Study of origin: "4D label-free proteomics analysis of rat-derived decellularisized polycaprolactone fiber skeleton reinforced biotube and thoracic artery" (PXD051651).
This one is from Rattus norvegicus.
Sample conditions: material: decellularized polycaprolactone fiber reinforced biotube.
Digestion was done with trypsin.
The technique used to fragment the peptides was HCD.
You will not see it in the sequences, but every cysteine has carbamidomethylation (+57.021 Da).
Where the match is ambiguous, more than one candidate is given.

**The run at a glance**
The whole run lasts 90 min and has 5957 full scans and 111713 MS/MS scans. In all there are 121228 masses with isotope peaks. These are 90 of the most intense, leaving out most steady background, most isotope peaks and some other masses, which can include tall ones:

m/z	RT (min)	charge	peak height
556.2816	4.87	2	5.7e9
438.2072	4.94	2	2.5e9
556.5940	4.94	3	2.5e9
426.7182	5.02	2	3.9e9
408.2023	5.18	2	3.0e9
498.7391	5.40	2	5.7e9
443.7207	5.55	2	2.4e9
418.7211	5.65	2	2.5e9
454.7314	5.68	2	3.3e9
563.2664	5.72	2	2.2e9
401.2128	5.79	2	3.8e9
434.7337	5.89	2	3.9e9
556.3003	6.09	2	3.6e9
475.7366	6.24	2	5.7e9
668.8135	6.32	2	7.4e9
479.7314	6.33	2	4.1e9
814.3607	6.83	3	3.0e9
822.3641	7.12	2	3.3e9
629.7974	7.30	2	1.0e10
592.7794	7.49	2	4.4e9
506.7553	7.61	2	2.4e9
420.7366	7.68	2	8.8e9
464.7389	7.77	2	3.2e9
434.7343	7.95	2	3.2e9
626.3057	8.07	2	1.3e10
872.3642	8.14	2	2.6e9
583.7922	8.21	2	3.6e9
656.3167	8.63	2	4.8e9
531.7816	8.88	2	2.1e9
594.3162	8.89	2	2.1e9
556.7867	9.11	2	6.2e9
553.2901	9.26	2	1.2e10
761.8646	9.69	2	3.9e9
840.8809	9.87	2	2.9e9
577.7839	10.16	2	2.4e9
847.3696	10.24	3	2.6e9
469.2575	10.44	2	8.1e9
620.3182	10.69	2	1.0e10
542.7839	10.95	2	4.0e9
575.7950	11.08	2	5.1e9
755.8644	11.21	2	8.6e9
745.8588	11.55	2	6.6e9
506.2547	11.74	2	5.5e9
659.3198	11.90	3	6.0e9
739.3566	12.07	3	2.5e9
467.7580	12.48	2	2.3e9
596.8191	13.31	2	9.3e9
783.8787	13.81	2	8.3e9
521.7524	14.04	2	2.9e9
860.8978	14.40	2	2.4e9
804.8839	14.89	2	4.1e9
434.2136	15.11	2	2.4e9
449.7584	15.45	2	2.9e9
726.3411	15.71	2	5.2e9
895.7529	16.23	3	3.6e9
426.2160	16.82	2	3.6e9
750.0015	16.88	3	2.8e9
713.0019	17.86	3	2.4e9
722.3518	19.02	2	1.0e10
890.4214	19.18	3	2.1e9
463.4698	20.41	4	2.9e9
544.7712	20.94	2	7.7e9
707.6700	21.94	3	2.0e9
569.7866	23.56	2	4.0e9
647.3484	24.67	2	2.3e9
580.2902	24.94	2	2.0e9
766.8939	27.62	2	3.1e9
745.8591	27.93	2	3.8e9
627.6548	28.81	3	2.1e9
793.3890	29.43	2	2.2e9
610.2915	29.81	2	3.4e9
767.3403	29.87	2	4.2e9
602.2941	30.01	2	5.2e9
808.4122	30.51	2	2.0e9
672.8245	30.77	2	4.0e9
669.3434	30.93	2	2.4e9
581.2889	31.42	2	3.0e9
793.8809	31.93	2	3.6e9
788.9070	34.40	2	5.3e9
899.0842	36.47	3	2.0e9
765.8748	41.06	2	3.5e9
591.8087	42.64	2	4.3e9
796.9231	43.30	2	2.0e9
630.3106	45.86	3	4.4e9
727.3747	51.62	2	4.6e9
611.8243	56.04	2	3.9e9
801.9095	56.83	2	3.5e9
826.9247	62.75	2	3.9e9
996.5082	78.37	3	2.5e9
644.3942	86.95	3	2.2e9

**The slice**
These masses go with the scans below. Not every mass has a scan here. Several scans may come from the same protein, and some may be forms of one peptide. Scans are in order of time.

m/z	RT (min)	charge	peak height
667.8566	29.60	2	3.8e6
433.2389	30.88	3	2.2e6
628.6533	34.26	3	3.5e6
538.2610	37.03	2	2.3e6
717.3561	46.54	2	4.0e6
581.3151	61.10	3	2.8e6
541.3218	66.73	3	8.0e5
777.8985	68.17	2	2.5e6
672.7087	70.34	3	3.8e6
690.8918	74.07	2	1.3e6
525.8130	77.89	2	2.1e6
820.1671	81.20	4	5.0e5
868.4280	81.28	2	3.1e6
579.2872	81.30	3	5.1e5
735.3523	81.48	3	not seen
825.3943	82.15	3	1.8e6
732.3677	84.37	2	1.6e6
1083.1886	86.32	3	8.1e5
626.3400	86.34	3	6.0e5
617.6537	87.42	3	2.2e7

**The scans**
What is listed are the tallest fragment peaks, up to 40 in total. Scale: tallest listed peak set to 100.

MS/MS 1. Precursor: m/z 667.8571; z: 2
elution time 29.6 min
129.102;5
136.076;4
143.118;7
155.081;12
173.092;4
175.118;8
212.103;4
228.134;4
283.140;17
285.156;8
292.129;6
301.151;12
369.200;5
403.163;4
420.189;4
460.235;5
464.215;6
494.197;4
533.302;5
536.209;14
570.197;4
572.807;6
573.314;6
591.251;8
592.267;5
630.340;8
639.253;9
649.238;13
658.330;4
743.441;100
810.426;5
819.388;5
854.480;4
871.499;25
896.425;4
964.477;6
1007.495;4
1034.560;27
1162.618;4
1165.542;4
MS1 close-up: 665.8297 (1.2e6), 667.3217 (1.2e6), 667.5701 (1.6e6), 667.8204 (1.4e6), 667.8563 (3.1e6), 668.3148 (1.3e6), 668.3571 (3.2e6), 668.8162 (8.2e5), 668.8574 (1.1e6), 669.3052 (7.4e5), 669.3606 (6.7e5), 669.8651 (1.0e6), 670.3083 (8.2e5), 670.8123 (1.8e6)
Hits:
  ATQYQPLTASVR - 99%
Peak identities: 136.076 [imm Y] | 155.081 [b(2)-18] | 173.092 [b(2)] | 175.118 [y(1)] | 283.140 [b(3)-18] | 292.129 [QY internal] | 301.151 [b(3)] | 420.189 [QYQ internal] | 464.215 [b(4)] | 533.302 [y(5)] | 572.807 [y(10)-18^2] | 573.314 [y(10)-18^2 isotope] | 592.267 [b(5)] | 743.441 [y(7)] | 854.480 [y(8)-17] | 871.499 [y(8)] | 1034.560 [y(9)] | 1162.618 [y(10)]

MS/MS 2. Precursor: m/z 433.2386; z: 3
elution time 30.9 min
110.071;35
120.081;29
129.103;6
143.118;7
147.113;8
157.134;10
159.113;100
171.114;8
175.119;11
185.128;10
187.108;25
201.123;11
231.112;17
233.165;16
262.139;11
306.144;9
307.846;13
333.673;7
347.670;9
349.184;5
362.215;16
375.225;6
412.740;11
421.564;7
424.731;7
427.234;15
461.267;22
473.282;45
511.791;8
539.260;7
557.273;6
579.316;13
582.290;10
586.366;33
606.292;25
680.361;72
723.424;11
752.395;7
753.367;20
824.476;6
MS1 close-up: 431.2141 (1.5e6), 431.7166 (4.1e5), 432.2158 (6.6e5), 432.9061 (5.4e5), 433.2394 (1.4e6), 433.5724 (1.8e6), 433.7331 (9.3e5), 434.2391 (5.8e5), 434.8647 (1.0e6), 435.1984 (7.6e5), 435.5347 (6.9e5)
Hits:
  QFTPTHLGLQR - 99%
Peak identities: 110.071 [imm H] | 120.081 [imm F] | 175.119 [y(1)] | 307.846 [y(8)^3] | 347.670 [b(6)-18^2] | 349.184 [a(3)] | 362.215 [y(6)^2] | 412.740 [y(7)^2] | 427.234 [precursor-18^3] | 461.267 [y(8)^2] | 473.282 [y(4)] | 511.791 [y(9)^2] | 557.273 [b(5)-18] | 586.366 [y(5)] | 723.424 [y(6)] | 824.476 [y(7)]

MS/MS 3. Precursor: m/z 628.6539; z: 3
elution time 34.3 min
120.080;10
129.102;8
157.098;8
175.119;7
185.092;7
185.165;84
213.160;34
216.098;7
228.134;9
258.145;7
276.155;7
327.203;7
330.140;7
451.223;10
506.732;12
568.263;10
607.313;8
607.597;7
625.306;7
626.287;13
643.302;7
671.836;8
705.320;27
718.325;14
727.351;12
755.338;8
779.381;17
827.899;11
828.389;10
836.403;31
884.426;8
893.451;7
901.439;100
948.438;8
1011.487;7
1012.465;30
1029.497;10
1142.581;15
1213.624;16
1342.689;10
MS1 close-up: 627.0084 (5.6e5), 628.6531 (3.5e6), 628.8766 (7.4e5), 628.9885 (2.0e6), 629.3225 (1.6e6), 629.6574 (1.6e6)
Hits:
  VLNSQEALQPVHYEEK - 99%
Peak identities: 129.102 [y(1)-18] | 185.165 [a(2)] | 213.160 [b(2)] | 216.098 [SQ internal] | 228.134 [LN internal] | 258.145 [y(2)-18] | 276.155 [y(2)] | 327.203 [b(3)] | 330.140 [NSQ internal] | 451.223 [y(7)^2] | 568.263 [y(4)] | 607.313 [y(10)^2] | 671.836 [y(11)^2] | 705.320 [y(5)] | 727.351 [y(12)-17^2] | 755.338 [PVHYEE internal] | 779.381 [y(13)^2] | 827.899 [y(14)-17^2] | 836.403 [y(14)^2] | 884.426 [y(7)-17] | 901.439 [y(7)] | 1011.487 [y(8)-18] | 1012.465 [y(8)-17] | 1029.497 [y(8)] | 1142.581 [y(9)] | 1213.624 [y(10)]

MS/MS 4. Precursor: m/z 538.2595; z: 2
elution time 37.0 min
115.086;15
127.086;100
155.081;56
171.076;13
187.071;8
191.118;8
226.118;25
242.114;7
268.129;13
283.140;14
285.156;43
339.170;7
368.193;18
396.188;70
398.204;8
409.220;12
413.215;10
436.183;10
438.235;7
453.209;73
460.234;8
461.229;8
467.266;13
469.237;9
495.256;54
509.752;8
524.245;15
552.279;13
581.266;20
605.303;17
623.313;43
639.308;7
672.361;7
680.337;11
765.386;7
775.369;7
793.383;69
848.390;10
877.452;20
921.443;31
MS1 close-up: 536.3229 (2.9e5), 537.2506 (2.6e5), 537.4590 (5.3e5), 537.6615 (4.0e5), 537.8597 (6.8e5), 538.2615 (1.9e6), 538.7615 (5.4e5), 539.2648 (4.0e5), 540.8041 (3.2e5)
Hits:
  AAAQAVEEMR - 50%
Peak identities: 115.086 [a(2)] | 396.188 [b(5)-17] | 413.215 [b(5)] | 495.256 [b(6)-17] | 623.313 [b(7)-18]

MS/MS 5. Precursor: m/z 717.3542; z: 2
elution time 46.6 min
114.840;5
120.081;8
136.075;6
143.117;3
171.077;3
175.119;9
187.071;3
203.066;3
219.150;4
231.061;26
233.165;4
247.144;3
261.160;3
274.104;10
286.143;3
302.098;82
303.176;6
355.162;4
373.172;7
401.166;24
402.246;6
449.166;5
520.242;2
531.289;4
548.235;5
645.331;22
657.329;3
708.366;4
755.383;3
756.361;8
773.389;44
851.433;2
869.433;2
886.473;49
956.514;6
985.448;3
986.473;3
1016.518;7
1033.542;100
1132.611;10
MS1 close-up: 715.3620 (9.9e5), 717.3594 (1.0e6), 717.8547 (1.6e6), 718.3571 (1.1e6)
Hits:
  DDAVFLQNEVQR - 99%
Peak identities: 120.081 [imm F] | 175.119 [y(1)] | 187.071 [DA internal] | 203.066 [a(2)] | 219.150 [VF-28 internal] | 231.061 [b(2)] | 233.165 [FL-28 internal] | 247.144 [VF internal] | 261.160 [FL internal] | 274.104 [a(3)] | 302.098 [b(3)] | 303.176 [y(2)] | 373.172 [a(4)] | 401.166 [b(4)] | 402.246 [y(3)] | 520.242 [a(5)] | 531.289 [y(4)] | 548.235 [b(5)] | 645.331 [y(5)] | 755.383 [y(6)-18] | 756.361 [y(6)-17] | 773.389 [y(6)] | 886.473 [y(7)] | 1016.518 [y(8)-17] | 1033.542 [y(8)] | 1132.611 [y(9)]

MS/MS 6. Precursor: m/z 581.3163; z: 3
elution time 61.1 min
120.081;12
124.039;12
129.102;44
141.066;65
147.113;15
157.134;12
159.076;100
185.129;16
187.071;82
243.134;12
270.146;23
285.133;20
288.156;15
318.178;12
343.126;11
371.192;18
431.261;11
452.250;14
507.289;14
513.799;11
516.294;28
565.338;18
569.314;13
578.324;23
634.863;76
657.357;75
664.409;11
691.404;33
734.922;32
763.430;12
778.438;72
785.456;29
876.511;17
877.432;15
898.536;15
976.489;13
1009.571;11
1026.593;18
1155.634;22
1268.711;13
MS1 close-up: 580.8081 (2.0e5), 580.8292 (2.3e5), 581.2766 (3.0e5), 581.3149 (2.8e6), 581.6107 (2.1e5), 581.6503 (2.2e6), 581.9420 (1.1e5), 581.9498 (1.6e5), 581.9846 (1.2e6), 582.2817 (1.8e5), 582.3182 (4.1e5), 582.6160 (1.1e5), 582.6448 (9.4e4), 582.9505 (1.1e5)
Hits:
  GESSILEQLKPELGNK - 99%
Peak identities: 129.102 [y(1)-18] | 147.113 [y(1)] | 159.076 [a(2)] | 187.071 [b(2)] | 243.134 [LE internal] | 270.146 [SSI-18 internal] | 288.156 [SSI internal] | 318.178 [y(3)] | 343.126 [b(4)-18] | 371.192 [LEQ internal] | 431.261 [y(4)] | 513.799 [y(9)^2] | 569.314 [y(10)-18^2] | 578.324 [y(10)^2] | 634.863 [y(11)^2] | 657.357 [y(6)] | 691.404 [y(12)^2] | 734.922 [y(13)^2] | 778.438 [y(14)^2] | 785.456 [y(7)] | 898.536 [y(8)] | 1009.571 [y(9)-17] | 1026.593 [y(9)] | 1155.634 [y(10)] | 1268.711 [y(11)]

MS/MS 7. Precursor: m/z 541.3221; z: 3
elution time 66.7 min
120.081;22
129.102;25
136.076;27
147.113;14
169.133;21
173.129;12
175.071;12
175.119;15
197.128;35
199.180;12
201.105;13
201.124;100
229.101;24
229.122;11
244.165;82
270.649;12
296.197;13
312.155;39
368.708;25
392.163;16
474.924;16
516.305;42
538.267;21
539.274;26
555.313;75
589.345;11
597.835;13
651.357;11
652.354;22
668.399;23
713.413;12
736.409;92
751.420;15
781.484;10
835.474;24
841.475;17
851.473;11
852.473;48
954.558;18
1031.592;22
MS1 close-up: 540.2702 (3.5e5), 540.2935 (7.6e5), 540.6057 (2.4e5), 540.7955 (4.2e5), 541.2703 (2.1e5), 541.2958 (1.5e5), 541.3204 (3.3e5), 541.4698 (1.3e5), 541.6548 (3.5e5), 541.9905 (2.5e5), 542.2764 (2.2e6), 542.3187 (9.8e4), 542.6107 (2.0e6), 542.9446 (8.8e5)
Hits:
  LKETLQQLLPVDPK - 90%
Peak identities: 129.102 [y(1)-18] | 147.113 [y(1)] | 244.165 [y(2)] | 312.155 [PVD internal] | 555.313 [y(5)] | 668.399 [y(6)] | 713.413 [b(6)] | 781.484 [y(7)] | 841.475 [b(7)] | 954.558 [b(8)]

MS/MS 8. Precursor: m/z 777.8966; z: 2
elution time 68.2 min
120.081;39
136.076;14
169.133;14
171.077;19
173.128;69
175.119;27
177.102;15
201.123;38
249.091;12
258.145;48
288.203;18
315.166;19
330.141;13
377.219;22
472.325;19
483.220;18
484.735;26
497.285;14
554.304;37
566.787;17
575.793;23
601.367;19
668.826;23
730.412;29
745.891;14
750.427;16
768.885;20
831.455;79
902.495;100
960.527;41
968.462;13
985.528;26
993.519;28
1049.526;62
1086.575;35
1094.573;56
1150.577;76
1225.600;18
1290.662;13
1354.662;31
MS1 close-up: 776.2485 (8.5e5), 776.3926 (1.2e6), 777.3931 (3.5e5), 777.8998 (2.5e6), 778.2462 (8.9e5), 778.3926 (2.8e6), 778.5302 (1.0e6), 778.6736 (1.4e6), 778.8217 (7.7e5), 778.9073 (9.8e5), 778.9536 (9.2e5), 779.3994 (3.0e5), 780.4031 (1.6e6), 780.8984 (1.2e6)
Hits:
  SLGFTM(ox)ATEEAIIR - 99%
Peak identities: 120.081 [imm F] | 173.128 [a(2)] | 175.119 [y(1)] | 201.123 [b(2)] | 249.091 [TM(ox) internal] | 258.145 [b(3)] | 288.203 [y(2)] | 472.325 [y(4)] | 566.787 [y(10)-18^2] | 575.793 [y(10)^2] | 601.367 [y(5)] | 668.826 [y(12)-18^2] | 730.412 [y(6)] | 768.885 [precursor-18^2] | 831.455 [y(7)] | 902.495 [y(8)] | 985.528 [y(9)-64] | 1049.526 [y(9)] | 1086.575 [y(10)-64] | 1150.577 [y(10)] | 1290.662 [y(12)-64] | 1354.662 [y(12)]

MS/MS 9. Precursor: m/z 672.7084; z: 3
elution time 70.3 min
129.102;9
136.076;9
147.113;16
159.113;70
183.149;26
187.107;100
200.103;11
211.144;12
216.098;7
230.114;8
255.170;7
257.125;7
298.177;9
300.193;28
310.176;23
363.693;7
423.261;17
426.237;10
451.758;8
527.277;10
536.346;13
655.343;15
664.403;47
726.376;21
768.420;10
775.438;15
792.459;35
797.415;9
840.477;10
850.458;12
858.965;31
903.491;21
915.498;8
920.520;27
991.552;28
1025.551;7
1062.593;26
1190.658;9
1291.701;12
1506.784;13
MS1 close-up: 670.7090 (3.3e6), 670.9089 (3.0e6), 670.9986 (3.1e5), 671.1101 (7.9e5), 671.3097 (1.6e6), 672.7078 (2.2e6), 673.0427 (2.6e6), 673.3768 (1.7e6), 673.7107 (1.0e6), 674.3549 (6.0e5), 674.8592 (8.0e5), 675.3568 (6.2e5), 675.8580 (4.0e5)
Hits:
  SVLPISQTQAAQQGALLYK - 99%
Peak identities: 129.102 [y(1)-18] | 136.076 [imm Y] | 147.113 [y(1)] | 159.113 [a(2)] | 183.149 [LP-28 internal] | 187.107 [b(2)] | 200.103 [QA internal] | 211.144 [LP internal] | 216.098 [SQ internal] | 230.114 [QT internal] | 257.125 [QQ internal] | 298.177 [PIS internal] | 300.193 [b(3)] | 310.176 [y(2)] | 423.261 [y(3)] | 426.237 [PISQ internal] | 536.346 [y(4)] | 655.343 [PISQTQ internal] | 664.403 [y(6)] | 775.438 [y(7)-17] | 792.459 [y(7)] | 850.458 [y(16)-17^2] | 858.965 [y(16)^2] | 903.491 [y(8)-17] | 915.498 [y(17)^2] | 920.520 [y(8)] | 991.552 [y(9)] | 1025.551 [b(10)] | 1062.593 [y(10)] | 1190.658 [y(11)] | 1291.701 [y(12)] | 1506.784 [y(14)]

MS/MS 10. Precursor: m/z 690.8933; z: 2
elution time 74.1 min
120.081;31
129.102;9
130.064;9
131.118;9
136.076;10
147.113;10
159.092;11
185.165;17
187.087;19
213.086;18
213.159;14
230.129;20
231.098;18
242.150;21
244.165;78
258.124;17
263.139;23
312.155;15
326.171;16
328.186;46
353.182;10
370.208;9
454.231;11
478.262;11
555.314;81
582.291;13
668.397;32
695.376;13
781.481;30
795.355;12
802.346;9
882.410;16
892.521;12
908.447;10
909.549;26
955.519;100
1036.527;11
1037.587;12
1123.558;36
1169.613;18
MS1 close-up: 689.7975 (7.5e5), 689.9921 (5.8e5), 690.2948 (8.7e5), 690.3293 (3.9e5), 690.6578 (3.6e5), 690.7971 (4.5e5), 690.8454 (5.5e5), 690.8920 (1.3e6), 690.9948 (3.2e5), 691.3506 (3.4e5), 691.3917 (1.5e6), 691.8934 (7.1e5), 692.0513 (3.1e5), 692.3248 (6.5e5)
Relative to scan 7, this peptide measures about 241.17 Da lighter. Recurring here: scan 7's y(1), y(2), y(5), y(6) and y(7).
Hits:
  ETLQQLLPVDPK - 99%
Peak identities: 129.102 [y(1)-18] | 147.113 [y(1)] | 213.086 [b(2)-18] | 231.098 [b(2)] | 242.150 [LQ internal] | 244.165 [y(2)] | 312.155 [PVD internal] | 326.171 [b(3)-18] | 370.208 [LQQ internal] | 454.231 [b(4)-18] | 555.314 [y(5)] | 582.291 [b(5)-18] | 668.397 [y(6)] | 695.376 [b(6)-18] | 781.481 [y(7)] | 892.521 [y(8)-17]

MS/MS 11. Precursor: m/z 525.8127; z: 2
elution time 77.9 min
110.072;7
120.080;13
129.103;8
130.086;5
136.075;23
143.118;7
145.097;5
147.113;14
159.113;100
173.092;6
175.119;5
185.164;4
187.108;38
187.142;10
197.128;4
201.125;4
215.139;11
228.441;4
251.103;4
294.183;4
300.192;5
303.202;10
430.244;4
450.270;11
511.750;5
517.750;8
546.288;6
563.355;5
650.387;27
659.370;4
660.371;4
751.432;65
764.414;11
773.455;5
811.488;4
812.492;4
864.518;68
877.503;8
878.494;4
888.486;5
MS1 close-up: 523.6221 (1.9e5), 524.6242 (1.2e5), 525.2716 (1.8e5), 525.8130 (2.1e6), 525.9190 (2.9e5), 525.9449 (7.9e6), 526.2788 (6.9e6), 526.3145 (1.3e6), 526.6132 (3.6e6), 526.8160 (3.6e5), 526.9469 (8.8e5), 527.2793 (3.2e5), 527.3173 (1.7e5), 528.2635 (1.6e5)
Hits:
  SVITSIFGVK - 99%
Peak identities: 120.080 [imm F] | 129.103 [y(1)-18] | 130.086 [y(1)-17] | 147.113 [y(1)] | 159.113 [a(2)] | 187.108 [b(2)] | 187.142 [IT-28 internal] | 197.128 [IT-18 internal] | 201.125 [SI internal] | 215.139 [IT internal] | 300.192 [b(3)] | 303.202 [y(3)] | 450.270 [y(4)] | 563.355 [y(5)] | 650.387 [y(6)] | 751.432 [y(7)] | 864.518 [y(8)]

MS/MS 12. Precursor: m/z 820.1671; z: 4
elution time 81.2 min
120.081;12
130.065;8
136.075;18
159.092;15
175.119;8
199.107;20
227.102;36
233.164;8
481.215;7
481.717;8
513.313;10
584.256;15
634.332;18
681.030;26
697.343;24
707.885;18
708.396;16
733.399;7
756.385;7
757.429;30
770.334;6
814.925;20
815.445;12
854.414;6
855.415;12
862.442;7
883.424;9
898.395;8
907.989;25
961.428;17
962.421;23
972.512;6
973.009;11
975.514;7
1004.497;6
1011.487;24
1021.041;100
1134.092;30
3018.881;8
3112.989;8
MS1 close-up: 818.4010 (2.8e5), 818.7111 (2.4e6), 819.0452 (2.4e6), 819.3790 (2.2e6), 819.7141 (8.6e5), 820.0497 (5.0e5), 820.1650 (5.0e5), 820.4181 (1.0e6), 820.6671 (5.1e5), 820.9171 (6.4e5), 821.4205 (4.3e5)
Hits:
  IPEDEIWQPEPESVDVPARPITNTFLER - 90%
Peak identities: 120.081 [imm F] | 159.092 [imm W] | 175.119 [y(1)] | 199.107 [PE-28 internal] | 227.102 [PE internal] | 584.256 [b(5)] | 681.030 [y(18)^3] | 697.343 [b(6)] | 707.885 [y(12)^2] | 756.385 [y(20)^3] | 757.429 [y(13)^2] | 770.334 [PEDEIW internal] | 862.442 [y(7)-18] | 883.424 [b(7)] | 907.989 [y(16)^2] | 972.512 [y(17)^2] | 973.009 [y(17)^2 isotope] | 975.514 [y(8)-18] | 1011.487 [b(8)] | 1021.041 [y(18)^2] | 1134.092 [y(20)^2]

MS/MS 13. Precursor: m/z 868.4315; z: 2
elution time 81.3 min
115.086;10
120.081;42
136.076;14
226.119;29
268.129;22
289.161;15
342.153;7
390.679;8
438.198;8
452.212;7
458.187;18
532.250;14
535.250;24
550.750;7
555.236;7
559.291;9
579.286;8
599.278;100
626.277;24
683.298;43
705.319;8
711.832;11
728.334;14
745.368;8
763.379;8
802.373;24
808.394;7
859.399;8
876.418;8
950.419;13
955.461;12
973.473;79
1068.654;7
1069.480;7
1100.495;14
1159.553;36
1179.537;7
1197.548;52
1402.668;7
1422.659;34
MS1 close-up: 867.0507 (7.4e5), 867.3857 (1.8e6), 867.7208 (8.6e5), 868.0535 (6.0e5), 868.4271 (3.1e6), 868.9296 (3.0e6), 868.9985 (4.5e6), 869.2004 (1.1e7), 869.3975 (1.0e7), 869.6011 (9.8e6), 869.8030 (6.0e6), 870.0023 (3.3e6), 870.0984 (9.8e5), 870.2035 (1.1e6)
Hits:
  YGLGSVWPGSSLHTQF - 90%
Peak identities: 120.081 [imm F] | 136.076 [imm Y] | 532.250 [y(4)] | 559.291 [b(6)-18] | 579.286 [PGSSLH internal] | 745.368 [b(7)-18] | 763.379 [b(7)] | 802.373 [y(7)-17] | 859.399 [y(8)-17] | 876.418 [y(8)] | 955.461 [y(9)-18] | 973.473 [y(9)] | 1159.553 [y(10)] | 1402.668 [y(13)]

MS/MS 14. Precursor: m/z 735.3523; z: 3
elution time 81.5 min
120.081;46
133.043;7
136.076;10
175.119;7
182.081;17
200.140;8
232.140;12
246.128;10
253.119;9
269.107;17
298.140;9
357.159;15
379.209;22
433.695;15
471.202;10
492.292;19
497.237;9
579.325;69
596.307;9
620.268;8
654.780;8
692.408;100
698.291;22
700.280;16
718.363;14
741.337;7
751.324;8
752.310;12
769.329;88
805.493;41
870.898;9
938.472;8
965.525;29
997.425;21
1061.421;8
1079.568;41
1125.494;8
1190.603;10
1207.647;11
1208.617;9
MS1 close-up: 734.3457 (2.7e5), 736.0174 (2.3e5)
Hits:
  MHNSLDAPMQNCIISIFGR - 99%
Peak identities: 120.081 [imm F] | 133.043 [imm C(cam)] | 175.119 [y(1)] | 232.140 [y(2)] | 269.107 [b(2)] | 357.159 [PMQ internal] | 379.209 [y(3)] | 433.695 [b(8)^2] | 471.202 [PMQN internal] | 492.292 [y(4)] | 579.325 [y(5)] | 620.268 [b(11)^2] | 692.408 [y(6)] | 698.291 [b(6)] | 700.280 [b(12)^2] | 718.363 [y(12)^2] | 741.337 [a(7)] | 751.324 [b(7)-18] | 752.310 [b(7)-17] | 769.329 [b(7)] | 805.493 [y(7)] | 965.525 [y(8)] | 997.425 [b(9)] | 1079.568 [y(9)] | 1190.603 [y(10)-17]

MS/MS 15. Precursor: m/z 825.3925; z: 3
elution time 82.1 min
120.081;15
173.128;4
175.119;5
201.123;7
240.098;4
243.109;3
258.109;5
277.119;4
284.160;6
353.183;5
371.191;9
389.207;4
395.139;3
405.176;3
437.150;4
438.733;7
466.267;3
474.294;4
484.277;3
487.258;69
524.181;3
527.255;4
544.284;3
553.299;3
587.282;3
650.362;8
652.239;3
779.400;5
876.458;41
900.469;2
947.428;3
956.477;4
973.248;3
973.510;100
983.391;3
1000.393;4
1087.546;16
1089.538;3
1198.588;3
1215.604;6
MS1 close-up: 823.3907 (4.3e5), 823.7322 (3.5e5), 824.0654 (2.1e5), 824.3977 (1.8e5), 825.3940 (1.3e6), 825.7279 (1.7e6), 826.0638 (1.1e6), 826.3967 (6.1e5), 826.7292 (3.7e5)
Hits:
  LSTSLSFSCFEQNPPENTFLR - 90%
Peak identities: 120.081 [imm F] | 173.128 [a(2)] | 175.119 [y(1)] | 201.123 [b(2)] | 240.098 [EQ-18 internal] | 243.109 [QN internal] | 258.109 [EQ internal] | 277.119 [FE internal] | 284.160 [b(3)-18] | 371.191 [b(4)-18] | 389.207 [b(4)] | 395.139 [FSC internal] | 405.176 [FEQ internal] | 437.150 [CFE internal] | 438.733 [y(7)^2] | 484.277 [b(5)-18] | 487.258 [y(8)^2] | 524.181 [SCFE internal] | 544.284 [y(9)^2] | 650.362 [y(5)] | 779.400 [y(6)] | 876.458 [y(7)] | 956.477 [y(8)-17] | 973.510 [y(8)] | 1087.546 [y(9)] | 1198.588 [y(10)-17] | 1215.604 [y(10)]

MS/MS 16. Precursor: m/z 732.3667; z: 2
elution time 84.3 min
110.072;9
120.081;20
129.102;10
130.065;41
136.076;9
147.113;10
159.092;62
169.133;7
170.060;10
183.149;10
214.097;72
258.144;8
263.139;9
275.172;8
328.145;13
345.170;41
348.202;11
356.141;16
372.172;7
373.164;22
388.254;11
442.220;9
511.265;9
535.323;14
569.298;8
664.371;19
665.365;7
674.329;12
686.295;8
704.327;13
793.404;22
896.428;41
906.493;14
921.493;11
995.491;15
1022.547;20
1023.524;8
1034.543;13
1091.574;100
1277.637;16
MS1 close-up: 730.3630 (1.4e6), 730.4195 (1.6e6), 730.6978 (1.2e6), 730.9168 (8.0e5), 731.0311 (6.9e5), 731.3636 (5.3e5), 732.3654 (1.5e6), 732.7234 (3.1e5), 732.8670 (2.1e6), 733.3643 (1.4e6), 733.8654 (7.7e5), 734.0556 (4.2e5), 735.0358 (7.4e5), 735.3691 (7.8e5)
Hits:
  WWGGAIEEFIQK - 99%
Peak identities: 120.081 [imm F] | 129.102 [y(1)-18] | 147.113 [y(1)] | 159.092 [imm W] | 258.144 [y(2)-17] | 275.172 [y(2)] | 345.170 [a(2)] | 373.164 [b(2)] | 388.254 [y(3)] | 535.323 [y(4)] | 664.371 [y(5)] | 793.404 [y(6)] | 906.493 [y(7)] | 1034.543 [y(9)] | 1091.574 [y(10)] | 1277.637 [y(11)]

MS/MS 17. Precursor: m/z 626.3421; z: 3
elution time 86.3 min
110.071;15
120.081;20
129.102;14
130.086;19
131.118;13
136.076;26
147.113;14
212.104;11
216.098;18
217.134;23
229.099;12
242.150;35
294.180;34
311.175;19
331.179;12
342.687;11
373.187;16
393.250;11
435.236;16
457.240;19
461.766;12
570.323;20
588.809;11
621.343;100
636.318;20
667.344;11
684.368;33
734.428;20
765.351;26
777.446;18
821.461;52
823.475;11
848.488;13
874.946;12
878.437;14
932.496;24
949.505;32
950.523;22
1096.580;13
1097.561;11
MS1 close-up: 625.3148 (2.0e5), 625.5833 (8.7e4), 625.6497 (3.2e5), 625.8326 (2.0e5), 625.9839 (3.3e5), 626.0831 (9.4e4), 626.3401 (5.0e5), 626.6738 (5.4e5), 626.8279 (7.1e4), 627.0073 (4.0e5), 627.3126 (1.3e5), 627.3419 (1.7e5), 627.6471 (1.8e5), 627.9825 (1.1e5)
Hits:
  IQSQIGGPFQSLPMVFK - 90%
Peak identities: 120.081 [imm F] | 129.102 [y(1)-18] | 130.086 [y(1)-17] | 147.113 [y(1)] | 212.104 [GGP internal] | 216.098 [QS internal] | 229.099 [PM internal] | 242.150 [b(2)] | 294.180 [y(2)] | 311.175 [y(5)^2] | 373.187 [PFQ internal] | 393.250 [y(3)] | 457.240 [b(4)] | 570.323 [b(5)] | 588.809 [y(10)-17^2] | 621.343 [y(5)] | 667.344 [b(7)-17] | 684.368 [b(7)] | 734.428 [y(6)] | 821.461 [y(7)] | 932.496 [y(8)-17] | 1096.580 [y(9)]

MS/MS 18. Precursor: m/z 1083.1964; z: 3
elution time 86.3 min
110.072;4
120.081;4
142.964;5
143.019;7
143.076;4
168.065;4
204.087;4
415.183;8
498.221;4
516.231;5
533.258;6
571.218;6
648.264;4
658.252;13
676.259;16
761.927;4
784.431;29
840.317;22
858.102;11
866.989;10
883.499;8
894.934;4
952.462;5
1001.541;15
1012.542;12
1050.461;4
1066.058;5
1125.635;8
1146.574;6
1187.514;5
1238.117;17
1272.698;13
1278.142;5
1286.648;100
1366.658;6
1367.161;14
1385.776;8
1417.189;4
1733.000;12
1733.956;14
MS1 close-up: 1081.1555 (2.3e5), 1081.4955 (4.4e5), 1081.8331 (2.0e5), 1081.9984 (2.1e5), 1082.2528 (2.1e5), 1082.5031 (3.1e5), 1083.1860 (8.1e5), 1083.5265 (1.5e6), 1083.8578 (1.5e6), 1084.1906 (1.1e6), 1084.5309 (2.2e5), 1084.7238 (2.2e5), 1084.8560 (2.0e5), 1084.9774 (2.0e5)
Hits:
  LGEDTCPPSCEPGDPLHLFLEVPSSQPLR - 90%
Peak identities: 110.072 [imm H] | 120.081 [imm F] | 415.183 [b(4)] | 498.221 [b(5)-18] | 516.231 [b(5)] | 571.218 [PPSCE internal] | 648.264 [a(6)] | 658.252 [b(6)-18] | 676.259 [b(6)] | 761.927 [y(13)^2] | 784.431 [y(7)] | 866.989 [y(15)^2] | 883.499 [y(8)] | 1001.541 [y(18)^2] | 1012.542 [y(9)] | 1066.058 [y(19)^2] | 1125.635 [y(10)] | 1238.117 [y(22)^2] | 1272.698 [y(11)] | 1278.142 [y(23)-17^2] | 1286.648 [y(23)^2] | 1366.658 [y(24)^2] | 1367.161 [y(24)^2 isotope] | 1385.776 [y(12)] | 1417.189 [y(25)^2]

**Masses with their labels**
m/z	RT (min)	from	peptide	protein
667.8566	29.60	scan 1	ATQYQPLTASVR	Epb42
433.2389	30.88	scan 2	QFTPTHLGLQR	Epb42
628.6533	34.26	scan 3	VLNSQEALQPVHYEEK	Maob
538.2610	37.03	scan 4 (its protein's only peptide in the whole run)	AAAQAVEEMR (only a guess)	Polr1c, if the peptide is right (rests on one peptide)
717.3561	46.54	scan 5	DDAVFLQNEVQR	Epb42
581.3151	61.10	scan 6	GESSILEQLKPELGNK	Pld1
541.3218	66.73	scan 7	LKETLQQLLPVDPK	Ttgn1
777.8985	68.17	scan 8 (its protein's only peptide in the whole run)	SLGFTM(ox)ATEEAIIR	Mvp (rests on one peptide)
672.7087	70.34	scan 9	SVLPISQTQAAQQGALLYK	Epb42
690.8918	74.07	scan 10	ETLQQLLPVDPK	Ttgn1
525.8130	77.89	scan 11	SVITSIFGVK	Iars1
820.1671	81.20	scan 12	IPEDEIWQPEPESVDVPARPITNTFLER	Maob
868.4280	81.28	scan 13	YGLGSVWPGSSLHTQF	Epb42
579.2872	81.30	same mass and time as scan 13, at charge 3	YGLGSVWPGSSLHTQF	Epb42
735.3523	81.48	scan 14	MHNSLDAPMQNCIISIFGR	Epb42
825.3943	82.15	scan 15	LSTSLSFSCFEQNPPENTFLR	Epb42
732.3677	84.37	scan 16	WWGGAIEEFIQK	Pld1
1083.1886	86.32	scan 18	LGEDTCPPSCEPGDPLHLFLEVPSSQPLR	Epb42
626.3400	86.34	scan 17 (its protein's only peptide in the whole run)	IQSQIGGPFQSLPMVFK	Slc25a51 (rests on one peptide)
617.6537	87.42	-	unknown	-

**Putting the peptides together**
- Scans 1, 2, 5, 9, 13, 14, 15 and 18: 8 peptides of Protein 4.2 (Epb42, A6HPL9). These scans cover residues 144-155, 226-244, 458-486, 541-561, 596-626 and 635-661 of its 689 residues.
- Scans 3 and 12: 2 peptides of Amine oxidase [flavin-containing] B (Maob, P19643). These scans cover residues 371-386 and 457-484 of its 520 residues.
- Scans 6 and 16: 2 peptides of Phospholipase D1 (Pld1, P70496). These scans cover residues 318-329 and 853-868 of its 1074 residues.
- Scans 7 and 10: 2 peptides of Trans-Golgi network integral membrane protein TGN38 (Ttgn1, P19814). These scans cover residues 105-118 of its 357 residues.